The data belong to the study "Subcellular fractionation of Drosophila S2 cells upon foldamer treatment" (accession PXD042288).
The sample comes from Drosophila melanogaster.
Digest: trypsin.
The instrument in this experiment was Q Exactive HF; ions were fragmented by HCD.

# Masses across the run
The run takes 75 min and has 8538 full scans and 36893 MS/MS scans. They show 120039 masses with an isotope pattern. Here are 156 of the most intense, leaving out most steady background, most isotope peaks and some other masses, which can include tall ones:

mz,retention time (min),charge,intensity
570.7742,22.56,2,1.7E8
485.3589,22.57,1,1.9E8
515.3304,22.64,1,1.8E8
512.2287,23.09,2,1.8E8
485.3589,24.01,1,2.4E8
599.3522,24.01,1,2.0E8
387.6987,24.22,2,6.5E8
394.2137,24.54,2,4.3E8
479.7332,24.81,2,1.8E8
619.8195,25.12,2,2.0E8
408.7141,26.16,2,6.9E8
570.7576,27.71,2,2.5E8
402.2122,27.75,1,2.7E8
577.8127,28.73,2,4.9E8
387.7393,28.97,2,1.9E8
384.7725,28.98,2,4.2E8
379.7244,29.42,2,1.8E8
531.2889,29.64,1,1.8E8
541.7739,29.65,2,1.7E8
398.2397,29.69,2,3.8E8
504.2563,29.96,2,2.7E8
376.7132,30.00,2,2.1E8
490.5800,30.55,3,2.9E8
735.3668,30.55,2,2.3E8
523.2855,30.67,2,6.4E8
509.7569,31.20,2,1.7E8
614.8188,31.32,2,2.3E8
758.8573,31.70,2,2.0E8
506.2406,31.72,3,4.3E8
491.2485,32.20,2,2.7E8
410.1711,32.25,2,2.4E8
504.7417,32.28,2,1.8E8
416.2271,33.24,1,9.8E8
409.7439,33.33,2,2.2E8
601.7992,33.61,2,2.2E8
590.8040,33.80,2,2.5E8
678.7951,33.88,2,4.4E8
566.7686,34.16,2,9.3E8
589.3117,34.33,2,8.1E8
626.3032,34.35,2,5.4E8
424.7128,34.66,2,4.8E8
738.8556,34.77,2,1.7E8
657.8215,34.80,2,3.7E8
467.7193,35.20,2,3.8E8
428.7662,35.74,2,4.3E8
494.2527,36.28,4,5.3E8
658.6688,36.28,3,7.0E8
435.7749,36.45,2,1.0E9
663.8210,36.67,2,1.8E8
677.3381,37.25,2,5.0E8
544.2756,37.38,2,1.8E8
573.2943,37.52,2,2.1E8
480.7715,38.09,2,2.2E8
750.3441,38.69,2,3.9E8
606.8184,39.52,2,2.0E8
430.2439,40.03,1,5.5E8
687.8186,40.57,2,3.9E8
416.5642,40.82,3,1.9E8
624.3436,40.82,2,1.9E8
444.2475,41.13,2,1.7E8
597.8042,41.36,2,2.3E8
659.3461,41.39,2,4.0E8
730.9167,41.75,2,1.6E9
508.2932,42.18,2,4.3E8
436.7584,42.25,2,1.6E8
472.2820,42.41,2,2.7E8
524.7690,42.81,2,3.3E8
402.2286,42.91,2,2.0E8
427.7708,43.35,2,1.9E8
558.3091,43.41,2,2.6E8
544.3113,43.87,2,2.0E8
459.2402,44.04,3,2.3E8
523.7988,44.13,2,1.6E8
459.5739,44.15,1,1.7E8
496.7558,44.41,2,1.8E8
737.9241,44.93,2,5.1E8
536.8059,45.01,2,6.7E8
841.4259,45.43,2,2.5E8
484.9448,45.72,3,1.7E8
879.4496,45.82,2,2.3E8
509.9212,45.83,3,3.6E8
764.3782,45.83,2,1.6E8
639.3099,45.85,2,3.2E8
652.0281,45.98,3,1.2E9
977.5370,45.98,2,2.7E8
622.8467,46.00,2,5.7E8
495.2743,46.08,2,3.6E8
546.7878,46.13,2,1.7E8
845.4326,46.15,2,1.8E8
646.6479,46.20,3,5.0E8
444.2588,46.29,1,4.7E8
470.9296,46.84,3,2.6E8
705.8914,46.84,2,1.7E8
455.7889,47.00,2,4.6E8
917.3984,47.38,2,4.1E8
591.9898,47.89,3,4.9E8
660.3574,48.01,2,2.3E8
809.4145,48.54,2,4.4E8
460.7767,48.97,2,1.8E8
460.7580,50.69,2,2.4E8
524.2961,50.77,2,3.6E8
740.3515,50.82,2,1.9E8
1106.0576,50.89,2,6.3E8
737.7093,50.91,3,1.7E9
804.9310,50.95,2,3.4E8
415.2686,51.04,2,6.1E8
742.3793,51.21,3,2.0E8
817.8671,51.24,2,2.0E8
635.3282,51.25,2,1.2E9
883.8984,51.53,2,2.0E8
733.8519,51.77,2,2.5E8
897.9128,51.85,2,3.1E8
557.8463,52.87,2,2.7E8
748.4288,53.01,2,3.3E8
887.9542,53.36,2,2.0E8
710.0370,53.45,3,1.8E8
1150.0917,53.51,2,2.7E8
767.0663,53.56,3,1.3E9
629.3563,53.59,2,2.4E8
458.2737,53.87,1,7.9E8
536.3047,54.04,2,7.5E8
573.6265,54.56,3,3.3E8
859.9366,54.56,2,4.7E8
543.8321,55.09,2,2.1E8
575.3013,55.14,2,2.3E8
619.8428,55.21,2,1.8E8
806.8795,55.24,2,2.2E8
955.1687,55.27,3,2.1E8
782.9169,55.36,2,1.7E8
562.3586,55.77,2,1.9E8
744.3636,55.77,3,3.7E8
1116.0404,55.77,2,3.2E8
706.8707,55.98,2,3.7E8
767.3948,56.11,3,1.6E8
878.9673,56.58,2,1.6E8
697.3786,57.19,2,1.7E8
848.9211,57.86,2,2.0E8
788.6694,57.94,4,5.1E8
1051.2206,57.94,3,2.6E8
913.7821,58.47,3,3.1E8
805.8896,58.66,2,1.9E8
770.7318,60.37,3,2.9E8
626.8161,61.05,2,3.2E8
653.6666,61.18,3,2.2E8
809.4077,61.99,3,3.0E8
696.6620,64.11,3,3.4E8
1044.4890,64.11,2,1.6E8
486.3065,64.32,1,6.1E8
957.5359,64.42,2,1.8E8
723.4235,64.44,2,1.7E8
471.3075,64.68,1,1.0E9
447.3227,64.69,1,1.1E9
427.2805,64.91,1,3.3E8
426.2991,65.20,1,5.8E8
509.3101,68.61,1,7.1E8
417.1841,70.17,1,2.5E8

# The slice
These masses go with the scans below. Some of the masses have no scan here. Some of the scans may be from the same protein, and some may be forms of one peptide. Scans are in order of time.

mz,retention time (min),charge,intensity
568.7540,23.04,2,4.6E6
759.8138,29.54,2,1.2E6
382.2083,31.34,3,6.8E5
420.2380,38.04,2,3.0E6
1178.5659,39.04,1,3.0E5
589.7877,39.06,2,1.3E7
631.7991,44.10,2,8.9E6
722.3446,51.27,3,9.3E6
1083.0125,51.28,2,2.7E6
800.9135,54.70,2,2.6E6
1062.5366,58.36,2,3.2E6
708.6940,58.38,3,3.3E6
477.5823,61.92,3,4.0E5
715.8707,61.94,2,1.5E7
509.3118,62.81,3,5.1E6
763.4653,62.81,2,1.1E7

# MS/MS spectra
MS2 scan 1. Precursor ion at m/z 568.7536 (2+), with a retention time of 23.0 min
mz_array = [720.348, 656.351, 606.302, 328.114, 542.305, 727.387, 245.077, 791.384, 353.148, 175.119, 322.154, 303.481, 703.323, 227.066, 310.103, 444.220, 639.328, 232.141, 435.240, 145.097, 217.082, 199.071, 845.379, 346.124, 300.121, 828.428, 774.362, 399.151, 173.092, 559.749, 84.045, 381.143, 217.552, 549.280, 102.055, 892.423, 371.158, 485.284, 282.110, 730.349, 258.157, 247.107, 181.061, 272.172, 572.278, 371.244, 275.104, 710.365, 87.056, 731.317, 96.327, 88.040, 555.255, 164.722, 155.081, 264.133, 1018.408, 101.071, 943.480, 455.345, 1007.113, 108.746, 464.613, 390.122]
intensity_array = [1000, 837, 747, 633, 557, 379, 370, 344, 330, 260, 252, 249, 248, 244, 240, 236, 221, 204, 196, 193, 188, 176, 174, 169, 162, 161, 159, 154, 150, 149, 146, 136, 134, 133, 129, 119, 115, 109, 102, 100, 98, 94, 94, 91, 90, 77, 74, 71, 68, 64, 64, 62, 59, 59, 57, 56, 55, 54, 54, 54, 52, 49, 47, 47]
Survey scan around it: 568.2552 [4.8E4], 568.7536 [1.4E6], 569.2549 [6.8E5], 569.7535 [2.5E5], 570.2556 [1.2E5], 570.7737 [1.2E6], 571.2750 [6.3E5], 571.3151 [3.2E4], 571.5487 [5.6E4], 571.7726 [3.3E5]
Sequences that fit:
- EDTANGNIM[Oxidation]R (very strong)
Source protein: SUMO-activating enzyme subunit (Uba2, Q7KJV6)
Ions assigned:
175.119: y1+
322.154: y2+
435.240: y3+
549.280: y4+
606.302: y5+
720.348: y6+
791.384: y7+
892.423: y8+
245.077: b2+
346.124: b3+
258.157: y2-CH4SO+
485.284: y4-CH4SO+
542.305: y5-CH4SO+
656.351: y6-CH4SO+
703.323: y6-NH3+
727.387: y7-CH4SO+
774.362: y7-NH3+
828.428: y8-CH4SO+
227.066: b2-H2O+
328.114: b3-H2O+
399.151: b4-H2O+
102.055: a1+
217.082: a2+
559.749: prec-H2O++
145.097: int(TA-CO)
155.081: int(TA-H2O)
173.092: int(TA)
84.045: immonium E-H2O
87.056: immonium N
88.040: immonium D

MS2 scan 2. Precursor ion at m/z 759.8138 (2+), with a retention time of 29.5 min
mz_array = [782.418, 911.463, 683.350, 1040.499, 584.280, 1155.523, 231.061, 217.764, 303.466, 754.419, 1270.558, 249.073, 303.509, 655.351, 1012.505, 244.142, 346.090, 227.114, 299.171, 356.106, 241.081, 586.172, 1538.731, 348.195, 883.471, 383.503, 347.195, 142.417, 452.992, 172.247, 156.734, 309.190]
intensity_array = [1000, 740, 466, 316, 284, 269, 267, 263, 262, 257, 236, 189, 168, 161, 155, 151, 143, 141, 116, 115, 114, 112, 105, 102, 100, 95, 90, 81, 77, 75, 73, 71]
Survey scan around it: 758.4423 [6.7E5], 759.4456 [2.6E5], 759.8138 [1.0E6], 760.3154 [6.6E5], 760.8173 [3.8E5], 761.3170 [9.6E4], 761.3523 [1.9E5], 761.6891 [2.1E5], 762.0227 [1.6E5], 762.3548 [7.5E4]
Sequences that fit:
- SRPNEVVEEDDDD (very strong)
Source protein: SUMO-activating enzyme subunit (Uba2, Q7KJV6)
Ions assigned:
249.073: y2+
244.142: b2+
584.280: b5+
683.350: b6+
782.418: b7+
911.463: b8+
1040.499: b9+
1155.523: b10+
1270.558: b11+
231.061: y2-H2O+
346.090: y3-H2O+
227.114: b2-NH3+
655.351: a6+
754.419: a7+
883.471: a8+
1012.505: a9+

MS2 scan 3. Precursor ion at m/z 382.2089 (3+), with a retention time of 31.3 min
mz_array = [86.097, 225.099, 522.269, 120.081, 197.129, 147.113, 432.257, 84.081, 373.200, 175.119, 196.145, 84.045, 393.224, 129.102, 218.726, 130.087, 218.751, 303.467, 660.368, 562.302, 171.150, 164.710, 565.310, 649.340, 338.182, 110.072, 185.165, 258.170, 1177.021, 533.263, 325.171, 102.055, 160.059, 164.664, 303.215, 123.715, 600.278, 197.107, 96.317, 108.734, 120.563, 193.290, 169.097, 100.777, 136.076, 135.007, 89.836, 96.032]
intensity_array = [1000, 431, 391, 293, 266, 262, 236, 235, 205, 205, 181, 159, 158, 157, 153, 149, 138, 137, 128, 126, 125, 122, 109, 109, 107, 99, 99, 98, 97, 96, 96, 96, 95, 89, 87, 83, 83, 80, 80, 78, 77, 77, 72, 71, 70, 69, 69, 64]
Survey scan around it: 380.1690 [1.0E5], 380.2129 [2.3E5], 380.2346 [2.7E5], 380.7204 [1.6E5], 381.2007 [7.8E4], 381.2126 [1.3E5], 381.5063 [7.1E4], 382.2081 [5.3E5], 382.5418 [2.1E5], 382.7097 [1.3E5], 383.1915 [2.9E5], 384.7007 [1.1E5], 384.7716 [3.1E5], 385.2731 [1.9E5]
Sequences that fit:
- SHIFDIERK (very strong)
Source protein: SUMO-activating enzyme subunit (Uba2, Q7KJV6)
Ions assigned:
147.113: y1+
303.215: y2+
432.257: y3+
660.368: y5+
225.099: b2+
338.182: b3+
600.278: b5+
129.102: y1-H2O+
130.087: y1-NH3+
84.045: immonium E-H2O
84.081: immonium K-NH3
86.097: immonium L/I
102.055: immonium E
110.072: immonium H
120.081: immonium F

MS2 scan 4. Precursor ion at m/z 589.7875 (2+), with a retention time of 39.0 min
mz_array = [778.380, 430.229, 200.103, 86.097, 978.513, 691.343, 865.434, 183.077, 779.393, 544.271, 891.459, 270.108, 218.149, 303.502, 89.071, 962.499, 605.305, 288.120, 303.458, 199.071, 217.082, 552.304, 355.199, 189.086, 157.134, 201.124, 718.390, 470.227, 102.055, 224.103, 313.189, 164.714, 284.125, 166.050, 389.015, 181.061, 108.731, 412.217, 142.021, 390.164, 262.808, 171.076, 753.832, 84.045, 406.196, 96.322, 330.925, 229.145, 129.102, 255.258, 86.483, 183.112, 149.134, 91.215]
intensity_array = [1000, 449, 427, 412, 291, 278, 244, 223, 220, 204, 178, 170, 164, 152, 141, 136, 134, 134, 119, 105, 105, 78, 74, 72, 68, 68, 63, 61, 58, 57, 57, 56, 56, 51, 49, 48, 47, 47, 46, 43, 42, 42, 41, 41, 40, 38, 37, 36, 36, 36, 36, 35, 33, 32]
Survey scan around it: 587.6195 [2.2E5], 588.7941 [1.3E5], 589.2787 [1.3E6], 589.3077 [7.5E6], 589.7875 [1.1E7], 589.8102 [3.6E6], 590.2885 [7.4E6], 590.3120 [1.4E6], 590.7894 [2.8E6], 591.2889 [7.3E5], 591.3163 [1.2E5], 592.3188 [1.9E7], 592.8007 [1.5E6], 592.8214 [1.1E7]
Sequences that fit:
- ESALSFNPDAK (very strong)
Source protein: SUMO-activating enzyme subunit (Uba2, Q7KJV6)
Ions assigned:
218.149: y2+
430.229: y4+
544.271: y5+
691.343: y6+
778.380: y7+
891.459: y8+
962.499: y9+
217.082: b2+
288.120: b3+
129.102: y1-H2O+
201.124: y2-NH3+
412.217: y4-H2O+
199.071: b2-H2O+
270.108: b3-H2O+
470.227: b5-H2O+
102.055: a1+
189.086: a2+
284.125: int(PDA)
84.045: immonium E-H2O
86.097: immonium L/I
Likely also present: AQLSPEYLEK (2+), giving b2+ 200.103, b3+ 313.189, y4+ 552.304, y7+ 865.434, y8+ 978.513

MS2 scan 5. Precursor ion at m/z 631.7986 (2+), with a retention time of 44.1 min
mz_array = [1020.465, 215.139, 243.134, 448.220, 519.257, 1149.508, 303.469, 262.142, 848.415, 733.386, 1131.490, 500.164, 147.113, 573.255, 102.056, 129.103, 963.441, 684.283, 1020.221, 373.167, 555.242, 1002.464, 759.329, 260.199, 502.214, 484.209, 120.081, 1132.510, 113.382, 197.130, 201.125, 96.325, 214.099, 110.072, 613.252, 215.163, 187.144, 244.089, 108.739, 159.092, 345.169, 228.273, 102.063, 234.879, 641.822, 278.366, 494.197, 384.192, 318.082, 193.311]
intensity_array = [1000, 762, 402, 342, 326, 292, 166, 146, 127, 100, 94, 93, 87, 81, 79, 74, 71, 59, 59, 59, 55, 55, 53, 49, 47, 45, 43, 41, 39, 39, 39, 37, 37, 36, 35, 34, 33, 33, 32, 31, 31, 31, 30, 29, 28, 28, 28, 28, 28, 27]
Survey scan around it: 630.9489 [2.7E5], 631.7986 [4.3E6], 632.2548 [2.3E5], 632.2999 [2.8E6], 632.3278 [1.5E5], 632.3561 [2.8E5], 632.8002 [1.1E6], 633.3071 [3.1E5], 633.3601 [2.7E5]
Sequences that fit:
- LEGDDTLAWDK (very strong)
Source protein: SUMO-activating enzyme subunit (Uba2, Q7KJV6)
Ions assigned:
147.113: y1+
262.142: y2+
448.220: y3+
519.257: y4+
733.386: y6+
848.415: y7+
963.441: y8+
1020.465: y9+
1149.508: y10+
243.134: b2+
129.103: y1-H2O+
1131.490: y10-H2O+
613.252: b6-H2O+
215.139: a2+
102.056: immonium E
159.092: immonium W

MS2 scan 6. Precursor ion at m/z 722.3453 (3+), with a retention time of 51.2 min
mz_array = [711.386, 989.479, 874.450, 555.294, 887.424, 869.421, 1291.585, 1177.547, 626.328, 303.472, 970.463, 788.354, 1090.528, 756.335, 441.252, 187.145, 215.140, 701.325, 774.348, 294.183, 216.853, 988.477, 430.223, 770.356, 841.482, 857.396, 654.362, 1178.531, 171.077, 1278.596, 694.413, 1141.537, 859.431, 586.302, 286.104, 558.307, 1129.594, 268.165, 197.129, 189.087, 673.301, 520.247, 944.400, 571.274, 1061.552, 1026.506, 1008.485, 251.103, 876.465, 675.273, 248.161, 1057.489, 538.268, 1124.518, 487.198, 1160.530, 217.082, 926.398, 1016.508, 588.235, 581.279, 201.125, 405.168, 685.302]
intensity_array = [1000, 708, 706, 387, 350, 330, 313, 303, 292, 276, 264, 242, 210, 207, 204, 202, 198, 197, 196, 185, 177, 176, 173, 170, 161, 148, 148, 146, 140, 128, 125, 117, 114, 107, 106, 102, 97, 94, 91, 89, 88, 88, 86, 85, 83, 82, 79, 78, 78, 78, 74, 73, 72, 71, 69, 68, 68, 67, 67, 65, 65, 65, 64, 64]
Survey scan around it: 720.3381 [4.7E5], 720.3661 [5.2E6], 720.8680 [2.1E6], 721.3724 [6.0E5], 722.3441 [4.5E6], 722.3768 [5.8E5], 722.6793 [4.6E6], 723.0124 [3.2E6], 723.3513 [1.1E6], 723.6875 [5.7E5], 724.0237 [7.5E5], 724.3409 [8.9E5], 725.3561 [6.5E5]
Sequences that fit:
- ITAYHDSVTSTDYGVNFFK (very strong)
Source protein: SUMO-activating enzyme subunit (Uba2, Q7KJV6)
Ions assigned:
294.183: y2+
441.252: y3+
555.294: y4+
654.362: y5+
711.386: y6+
874.450: y7+
989.479: y8+
1090.528: y9+
1177.547: y10+
1278.596: y11+
215.140: b2+
586.302: b5+
701.325: b6+
788.354: b7+
887.424: b8+
988.477: b9+
1291.585: b12+
756.335: b14++
538.268: y4-NH3+
1160.530: y10-NH3+
197.129: b2-H2O+
268.165: b3-H2O+
770.356: b7-H2O+
869.421: b8-H2O+
970.463: b9-H2O+
1057.489: b10-H2O+
187.145: a2+
558.307: a5+
859.431: a8+
171.077: int(TS-H2O)
189.087: int(TS)
201.125: int(VT)
217.082: int(TD)
487.198: int(AYHD)

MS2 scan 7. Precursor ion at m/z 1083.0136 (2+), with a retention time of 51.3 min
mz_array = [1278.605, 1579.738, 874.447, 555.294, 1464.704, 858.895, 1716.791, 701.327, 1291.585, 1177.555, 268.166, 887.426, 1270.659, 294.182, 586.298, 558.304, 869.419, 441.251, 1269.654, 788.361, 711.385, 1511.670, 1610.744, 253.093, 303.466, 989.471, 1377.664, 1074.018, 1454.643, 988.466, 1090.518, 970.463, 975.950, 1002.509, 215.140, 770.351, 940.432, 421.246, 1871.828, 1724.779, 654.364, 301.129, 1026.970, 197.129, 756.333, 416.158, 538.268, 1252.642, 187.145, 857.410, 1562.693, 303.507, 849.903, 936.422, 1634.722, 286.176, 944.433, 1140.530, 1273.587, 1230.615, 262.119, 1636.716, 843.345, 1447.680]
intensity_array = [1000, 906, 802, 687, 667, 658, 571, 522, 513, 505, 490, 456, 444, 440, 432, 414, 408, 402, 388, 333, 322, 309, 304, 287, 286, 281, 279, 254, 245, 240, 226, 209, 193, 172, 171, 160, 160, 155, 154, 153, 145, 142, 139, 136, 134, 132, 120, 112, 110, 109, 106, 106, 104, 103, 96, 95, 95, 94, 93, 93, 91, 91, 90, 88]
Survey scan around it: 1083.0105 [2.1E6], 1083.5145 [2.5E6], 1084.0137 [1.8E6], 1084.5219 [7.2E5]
Same neutral mass as scan 6, in a different charge state and at about the same time. The peaks in common include scan 6's y4+, y5+, y6+, y7+, y8+, y9+, y10+ and y11+.
Sequences that fit:
- ITAYHDSVTSTDYGVNFFK (very strong)
Source protein: SUMO-activating enzyme subunit (Uba2, Q7KJV6)
Ions assigned:
294.182: y2+
441.251: y3+
555.294: y4+
654.364: y5+
711.385: y6+
874.447: y7+
989.471: y8+
1090.518: y9+
1177.555: y10+
1278.605: y11+
1377.664: y12+
1464.704: y13+
1579.738: y14+
1716.791: y15+
858.895: y15++
940.432: y16++
975.950: y17++
215.140: b2+
286.176: b3+
586.298: b5+
701.327: b6+
788.361: b7+
887.426: b8+
1291.585: b12+
1454.643: b13+
1511.670: b14+
756.333: b14++
1610.744: b15+
1724.779: b16+
936.422: b17++
538.268: y4-NH3+
1447.680: y13-NH3+
1562.693: y14-NH3+
197.129: b2-H2O+
268.166: b3-H2O+
770.351: b7-H2O+
869.419: b8-H2O+
970.463: b9-H2O+
187.145: a2+
558.304: a5+
1074.018: prec-H2O++
253.093: int(HD)
262.119: int(NF)
301.129: int(YH)
416.158: int(YHD)

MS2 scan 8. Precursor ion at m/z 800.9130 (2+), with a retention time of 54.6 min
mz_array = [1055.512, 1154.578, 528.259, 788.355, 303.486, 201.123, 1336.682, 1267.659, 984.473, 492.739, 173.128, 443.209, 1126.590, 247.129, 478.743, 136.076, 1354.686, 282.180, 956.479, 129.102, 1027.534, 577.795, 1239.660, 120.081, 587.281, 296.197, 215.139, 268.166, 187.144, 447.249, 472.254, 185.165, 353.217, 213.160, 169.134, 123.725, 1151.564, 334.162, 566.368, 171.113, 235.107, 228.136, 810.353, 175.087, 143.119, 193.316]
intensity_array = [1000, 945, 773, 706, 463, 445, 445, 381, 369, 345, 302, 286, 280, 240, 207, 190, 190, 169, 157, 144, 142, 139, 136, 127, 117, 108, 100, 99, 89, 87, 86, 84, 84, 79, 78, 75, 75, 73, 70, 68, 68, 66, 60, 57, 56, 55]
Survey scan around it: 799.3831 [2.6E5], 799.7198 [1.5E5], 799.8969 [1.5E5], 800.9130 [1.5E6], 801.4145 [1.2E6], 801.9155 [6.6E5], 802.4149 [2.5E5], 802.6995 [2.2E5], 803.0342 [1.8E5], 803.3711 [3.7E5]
Sequences that fit:
- SRLDDSNPVAVISID (very strong)
Source protein: SUMO-activating enzyme subunit (Uba2, Q7KJV6)
Ions assigned:
247.129: y2+
334.162: y3+
447.249: y4+
472.254: b4+
587.281: b5+
788.355: b7+
443.209: b8++
984.473: b9+
492.739: b9++
1055.512: b10+
528.259: b10++
1154.578: b11+
577.795: b11++
1267.659: b12+
1354.686: b13+
1336.682: b13-H2O+
956.479: a9+
1126.590: a11+
143.119: int(VA-CO)
171.113: int(VA)
173.128: int(IS-CO)
185.165: int(VI-CO)
201.123: int(IS)
213.160: int(VI)
268.166: int(PVA)

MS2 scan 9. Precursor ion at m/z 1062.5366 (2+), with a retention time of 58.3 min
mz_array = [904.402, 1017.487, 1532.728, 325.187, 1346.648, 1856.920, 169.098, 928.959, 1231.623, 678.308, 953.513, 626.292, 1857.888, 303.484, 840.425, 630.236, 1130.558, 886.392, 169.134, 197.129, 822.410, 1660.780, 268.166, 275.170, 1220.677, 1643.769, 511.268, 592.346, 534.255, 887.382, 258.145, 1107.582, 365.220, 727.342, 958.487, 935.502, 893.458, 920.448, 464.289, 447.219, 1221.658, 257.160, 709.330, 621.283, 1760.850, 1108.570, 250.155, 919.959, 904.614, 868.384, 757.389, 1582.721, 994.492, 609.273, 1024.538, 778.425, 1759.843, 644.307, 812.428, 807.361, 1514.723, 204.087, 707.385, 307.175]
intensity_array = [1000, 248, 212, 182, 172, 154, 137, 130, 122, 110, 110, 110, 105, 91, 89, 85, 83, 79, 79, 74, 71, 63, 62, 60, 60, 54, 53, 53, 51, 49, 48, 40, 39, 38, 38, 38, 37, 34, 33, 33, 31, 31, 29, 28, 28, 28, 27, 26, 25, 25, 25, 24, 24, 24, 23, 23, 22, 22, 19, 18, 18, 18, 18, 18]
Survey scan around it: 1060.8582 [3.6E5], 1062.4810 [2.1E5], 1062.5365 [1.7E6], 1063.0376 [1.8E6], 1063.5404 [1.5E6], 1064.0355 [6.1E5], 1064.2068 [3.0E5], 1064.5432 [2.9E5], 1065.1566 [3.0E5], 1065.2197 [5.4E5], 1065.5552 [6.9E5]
Sequences that fit:
- APVPVQWDTLLPEGSSGDQK (very strong)
Source protein: SUMO-activating enzyme subunit (Uba2, Q7KJV6)
Ions assigned:
275.170: y2+
447.219: y4+
534.255: y5+
621.283: y6+
678.308: y7+
807.361: y8+
904.402: y9+
1017.487: y10+
1130.558: y11+
1231.623: y12+
1346.648: y13+
1532.728: y14+
1660.780: y15+
1759.843: y16+
1856.920: y17+
928.959: y17++
169.098: b2+
268.166: b3+
365.220: b4+
464.289: b5+
592.346: b6+
778.425: b7+
893.458: b8+
994.492: b9+
1107.582: b10+
1220.677: b11+
257.160: y2-H2O+
258.145: y2-NH3+
886.392: y9-H2O+
887.382: y9-NH3+
1514.723: y14-H2O+
1643.769: y15-NH3+
919.959: y17-H2O++
920.448: y17-NH3++
250.155: b3-H2O+
169.134: int(PV-CO)
197.129: int(PV)
325.187: int(PVQ)
511.268: int(PVQW)
626.292: int(PVQWD)
707.385: int(PVPVQW)
727.342: int(PVQWDT)
1760.850: y16+ isotope

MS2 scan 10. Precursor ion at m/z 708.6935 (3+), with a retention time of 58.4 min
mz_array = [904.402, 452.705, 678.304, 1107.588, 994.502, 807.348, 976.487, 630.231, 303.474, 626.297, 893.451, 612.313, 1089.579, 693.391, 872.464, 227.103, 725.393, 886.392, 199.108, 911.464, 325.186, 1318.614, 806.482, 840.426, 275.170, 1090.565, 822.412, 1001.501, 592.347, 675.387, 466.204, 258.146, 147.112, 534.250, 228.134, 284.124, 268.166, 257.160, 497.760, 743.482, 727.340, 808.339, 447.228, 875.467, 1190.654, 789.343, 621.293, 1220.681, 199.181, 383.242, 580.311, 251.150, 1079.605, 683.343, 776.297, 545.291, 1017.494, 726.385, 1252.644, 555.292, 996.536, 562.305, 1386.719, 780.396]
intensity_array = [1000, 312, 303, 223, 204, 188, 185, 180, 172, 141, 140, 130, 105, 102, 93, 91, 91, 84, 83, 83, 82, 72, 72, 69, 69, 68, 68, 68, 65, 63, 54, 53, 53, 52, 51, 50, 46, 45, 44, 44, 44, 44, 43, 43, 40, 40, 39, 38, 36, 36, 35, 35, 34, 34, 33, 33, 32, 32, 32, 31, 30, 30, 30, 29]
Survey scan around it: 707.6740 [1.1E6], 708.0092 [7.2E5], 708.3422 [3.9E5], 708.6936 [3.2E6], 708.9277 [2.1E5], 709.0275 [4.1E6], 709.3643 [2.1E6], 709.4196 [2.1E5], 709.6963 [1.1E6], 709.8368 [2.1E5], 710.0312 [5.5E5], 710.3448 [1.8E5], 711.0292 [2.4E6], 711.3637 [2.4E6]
The same neutral mass as scan 9, in a different charge state and at about the same time. Recurring here: scan 9's y2+, y4+, y5+, y6+, y7+, y8+, y9+ and y10+.
Sequences that fit:
- APVPVQWDTLLPEGSSGDQK (very strong)
Source protein: SUMO-activating enzyme subunit (Uba2, Q7KJV6)
Ions assigned:
147.112: y1+
275.170: y2+
447.228: y4+
534.250: y5+
621.293: y6+
678.304: y7+
807.348: y8+
904.402: y9+
452.705: y9++
1017.494: y10+
268.166: b3+
592.347: b6+
893.451: b8+
994.502: b9+
1107.588: b10+
1220.681: b11+
257.160: y2-H2O+
258.146: y2-NH3+
789.343: y8-H2O+
886.392: y9-H2O+
976.487: b9-H2O+
1089.579: b10-H2O+
1090.565: b10-NH3+
199.108: int(PE-CO)
227.103: int(PE)
228.134: int(VQ)
284.124: int(PEG)
325.186: int(PVQ)
626.297: int(PVQWD)
727.340: int(PVQWDT)
Likely also present: HLLESIISTEEFIGGDHVK (3+), giving b2+ 251.150, y3+ 383.242, y5+ 555.292, b5+ 580.311, y6+ 612.313, b6+ 693.391, y7+ 725.393, b7+ 806.482, y8+ 872.464, y9+ 1001.501, b11+ 1252.644

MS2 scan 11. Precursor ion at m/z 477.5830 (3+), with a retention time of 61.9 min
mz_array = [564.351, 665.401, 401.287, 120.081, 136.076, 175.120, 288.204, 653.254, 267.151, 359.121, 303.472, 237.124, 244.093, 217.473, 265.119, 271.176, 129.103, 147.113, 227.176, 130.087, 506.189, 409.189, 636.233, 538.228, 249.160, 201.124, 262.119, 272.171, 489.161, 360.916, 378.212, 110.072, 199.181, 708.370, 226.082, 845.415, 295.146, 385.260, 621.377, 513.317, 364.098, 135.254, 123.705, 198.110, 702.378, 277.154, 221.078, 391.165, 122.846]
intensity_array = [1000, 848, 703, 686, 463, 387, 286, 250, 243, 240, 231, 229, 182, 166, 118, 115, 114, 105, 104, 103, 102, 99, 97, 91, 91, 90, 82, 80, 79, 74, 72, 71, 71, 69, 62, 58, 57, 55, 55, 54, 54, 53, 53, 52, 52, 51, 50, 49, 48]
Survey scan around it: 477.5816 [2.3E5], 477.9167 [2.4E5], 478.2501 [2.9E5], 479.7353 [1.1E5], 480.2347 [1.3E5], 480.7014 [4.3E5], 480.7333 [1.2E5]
Sequences that fit:
- FFNEDITYLLR (very strong)
Source protein: SUMO-activating enzyme subunit (Uba2, Q7KJV6)
Ions assigned:
175.120: y1+
288.204: y2+
401.287: y3+
564.351: y4+
665.401: y5+
295.146: b2+
409.189: b3+
538.228: b4+
653.254: b5+
271.176: y2-NH3+
636.233: b5-NH3+
267.151: a2+
199.181: int(LL-CO)
226.082: int(NE-H2O)
227.176: int(LL)
237.124: int(TY-CO)
244.093: int(NE)
249.160: int(YL-CO)
262.119: int(FN)
265.119: int(TY)
277.154: int(YL)
359.121: int(NED)
391.165: int(FNE)
506.189: int(FNED)
120.081: immonium F
136.076: immonium Y

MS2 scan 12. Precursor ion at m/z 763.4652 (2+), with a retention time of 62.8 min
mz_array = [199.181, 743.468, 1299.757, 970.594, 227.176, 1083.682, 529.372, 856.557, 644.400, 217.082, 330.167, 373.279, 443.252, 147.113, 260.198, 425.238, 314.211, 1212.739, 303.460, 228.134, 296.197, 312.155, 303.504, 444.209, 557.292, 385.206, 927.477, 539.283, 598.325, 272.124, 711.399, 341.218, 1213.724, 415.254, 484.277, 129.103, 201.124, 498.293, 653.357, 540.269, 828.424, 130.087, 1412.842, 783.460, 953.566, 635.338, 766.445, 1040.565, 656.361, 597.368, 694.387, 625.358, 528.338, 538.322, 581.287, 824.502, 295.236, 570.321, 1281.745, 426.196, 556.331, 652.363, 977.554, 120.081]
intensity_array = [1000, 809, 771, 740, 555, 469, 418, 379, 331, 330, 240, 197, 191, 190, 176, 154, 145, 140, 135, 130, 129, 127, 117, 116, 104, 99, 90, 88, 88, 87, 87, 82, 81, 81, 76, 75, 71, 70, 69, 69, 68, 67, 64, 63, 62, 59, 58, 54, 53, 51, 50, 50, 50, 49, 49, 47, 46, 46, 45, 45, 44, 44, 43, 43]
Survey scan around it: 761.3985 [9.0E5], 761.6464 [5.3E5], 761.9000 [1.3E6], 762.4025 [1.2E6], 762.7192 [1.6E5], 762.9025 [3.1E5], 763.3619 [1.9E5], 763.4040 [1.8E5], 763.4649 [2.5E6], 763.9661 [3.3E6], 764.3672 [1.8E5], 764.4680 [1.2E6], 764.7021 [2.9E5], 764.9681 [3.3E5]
Sequences that fit:
- LLSELNIVDGVILK (very strong)
Source protein: SUMO-activating enzyme subunit (Uba2, Q7KJV6)
Ions assigned:
147.113: y1+
260.198: y2+
373.279: y3+
529.372: y5+
644.400: y6+
743.468: y7+
856.557: y8+
970.594: y9+
1083.682: y10+
1212.739: y11+
1299.757: y12+
1412.842: y13+
227.176: b2+
314.211: b3+
443.252: b4+
556.331: b5+
783.460: b7+
129.103: y1-H2O+
130.087: y1-NH3+
953.566: y9-NH3+
1281.745: y12-H2O+
296.197: b3-H2O+
425.238: b4-H2O+
538.322: b5-H2O+
652.363: b6-H2O+
653.357: b6-NH3+
766.445: b7-NH3+
199.181: a2+
415.254: a4+
528.338: a5+
201.124: int(LS)
217.082: int(SE)
228.134: int(LN)
272.124: int(VDG)
312.155: int(LSE-H2O)
330.167: int(LSE)
341.218: int(LNI)
385.206: int(IVDG)
444.209: int(SELN)

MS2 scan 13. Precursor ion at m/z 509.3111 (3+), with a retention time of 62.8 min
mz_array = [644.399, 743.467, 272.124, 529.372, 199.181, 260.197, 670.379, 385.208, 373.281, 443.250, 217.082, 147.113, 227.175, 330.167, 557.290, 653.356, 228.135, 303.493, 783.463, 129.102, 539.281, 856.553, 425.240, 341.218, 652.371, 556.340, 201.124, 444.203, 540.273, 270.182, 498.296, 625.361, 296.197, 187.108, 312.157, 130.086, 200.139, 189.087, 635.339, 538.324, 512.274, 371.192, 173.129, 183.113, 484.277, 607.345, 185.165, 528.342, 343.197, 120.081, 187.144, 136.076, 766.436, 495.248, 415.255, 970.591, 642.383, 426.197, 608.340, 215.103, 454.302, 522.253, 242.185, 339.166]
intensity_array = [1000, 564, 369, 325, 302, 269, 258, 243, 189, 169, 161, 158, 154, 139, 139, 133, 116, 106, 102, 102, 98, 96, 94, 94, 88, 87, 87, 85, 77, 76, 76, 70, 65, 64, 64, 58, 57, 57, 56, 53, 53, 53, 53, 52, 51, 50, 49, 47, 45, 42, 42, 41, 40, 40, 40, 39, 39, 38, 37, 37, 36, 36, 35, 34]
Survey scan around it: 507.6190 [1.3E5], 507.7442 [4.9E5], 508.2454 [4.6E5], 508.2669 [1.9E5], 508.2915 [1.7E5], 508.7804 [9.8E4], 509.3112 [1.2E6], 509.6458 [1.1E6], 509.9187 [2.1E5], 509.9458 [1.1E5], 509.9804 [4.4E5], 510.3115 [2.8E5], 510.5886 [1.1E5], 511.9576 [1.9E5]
The same neutral mass as scan 12, at another charge and at about the same time. Shared peaks include that scan's y1+, y2+, y3+, y5+, y6+, y7+, y8+ and y9+.
Sequences that fit:
- LLSELNIVDGVILK (very strong)
Source protein: SUMO-activating enzyme subunit (Uba2, Q7KJV6)
Ions assigned:
147.113: y1+
260.197: y2+
373.281: y3+
187.144: y3++
529.372: y5+
644.399: y6+
743.467: y7+
856.553: y8+
970.591: y9+
227.175: b2+
443.250: b4+
556.340: b5+
670.379: b6+
783.463: b7+
129.102: y1-H2O+
130.086: y1-NH3+
242.185: y2-H2O+
296.197: b3-H2O+
425.240: b4-H2O+
538.324: b5-H2O+
652.371: b6-H2O+
653.356: b6-NH3+
766.436: b7-NH3+
199.181: a2+
415.255: a4+
528.342: a5+
642.383: a6+
173.129: int(LS-CO)
183.113: int(LS-H2O)
187.108: int(VD-CO)
189.087: int(SE-CO)
200.139: int(LN-CO)
201.124: int(LS)
215.103: int(VD)
217.082: int(SE)
228.135: int(LN)
270.182: int(GVI)
272.124: int(VDG)
312.157: int(LSE-H2O)
330.167: int(LSE)
341.218: int(LNI)
371.192: int(VDGV)
385.208: int(IVDG)

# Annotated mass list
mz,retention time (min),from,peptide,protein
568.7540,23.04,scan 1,EDTANGNIM[Oxidation]R,Uba2
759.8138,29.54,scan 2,SRPNEVVEEDDDD,Uba2
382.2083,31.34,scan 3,SHIFDIERK,Uba2
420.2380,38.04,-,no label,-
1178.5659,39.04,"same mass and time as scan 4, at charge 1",ESALSFNPDAK,Uba2
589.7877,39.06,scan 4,ESALSFNPDAK,Uba2
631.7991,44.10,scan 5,LEGDDTLAWDK,Uba2
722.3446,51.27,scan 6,ITAYHDSVTSTDYGVNFFK,Uba2
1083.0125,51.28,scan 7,ITAYHDSVTSTDYGVNFFK,Uba2
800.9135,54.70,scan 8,SRLDDSNPVAVISID,Uba2
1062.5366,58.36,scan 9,APVPVQWDTLLPEGSSGDQK,Uba2
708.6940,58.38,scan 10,APVPVQWDTLLPEGSSGDQK,Uba2
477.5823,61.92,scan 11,FFNEDITYLLR,Uba2
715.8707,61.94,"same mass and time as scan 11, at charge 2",FFNEDITYLLR,Uba2
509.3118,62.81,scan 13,LLSELNIVDGVILK,Uba2
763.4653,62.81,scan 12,LLSELNIVDGVILK,Uba2

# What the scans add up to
- Scans 1, 2, 3, 4, 5, 6, 7, 8, 9, 10, 11, 12 and 13: 10 peptides of SUMO-activating enzyme subunit (Uba2, Q7KJV6). These scans cover residues 80-109, 248-257, 278-288, 298-317, 350-360, 377-385, 519-532, 610-622 and 686-700 of its 700 residues.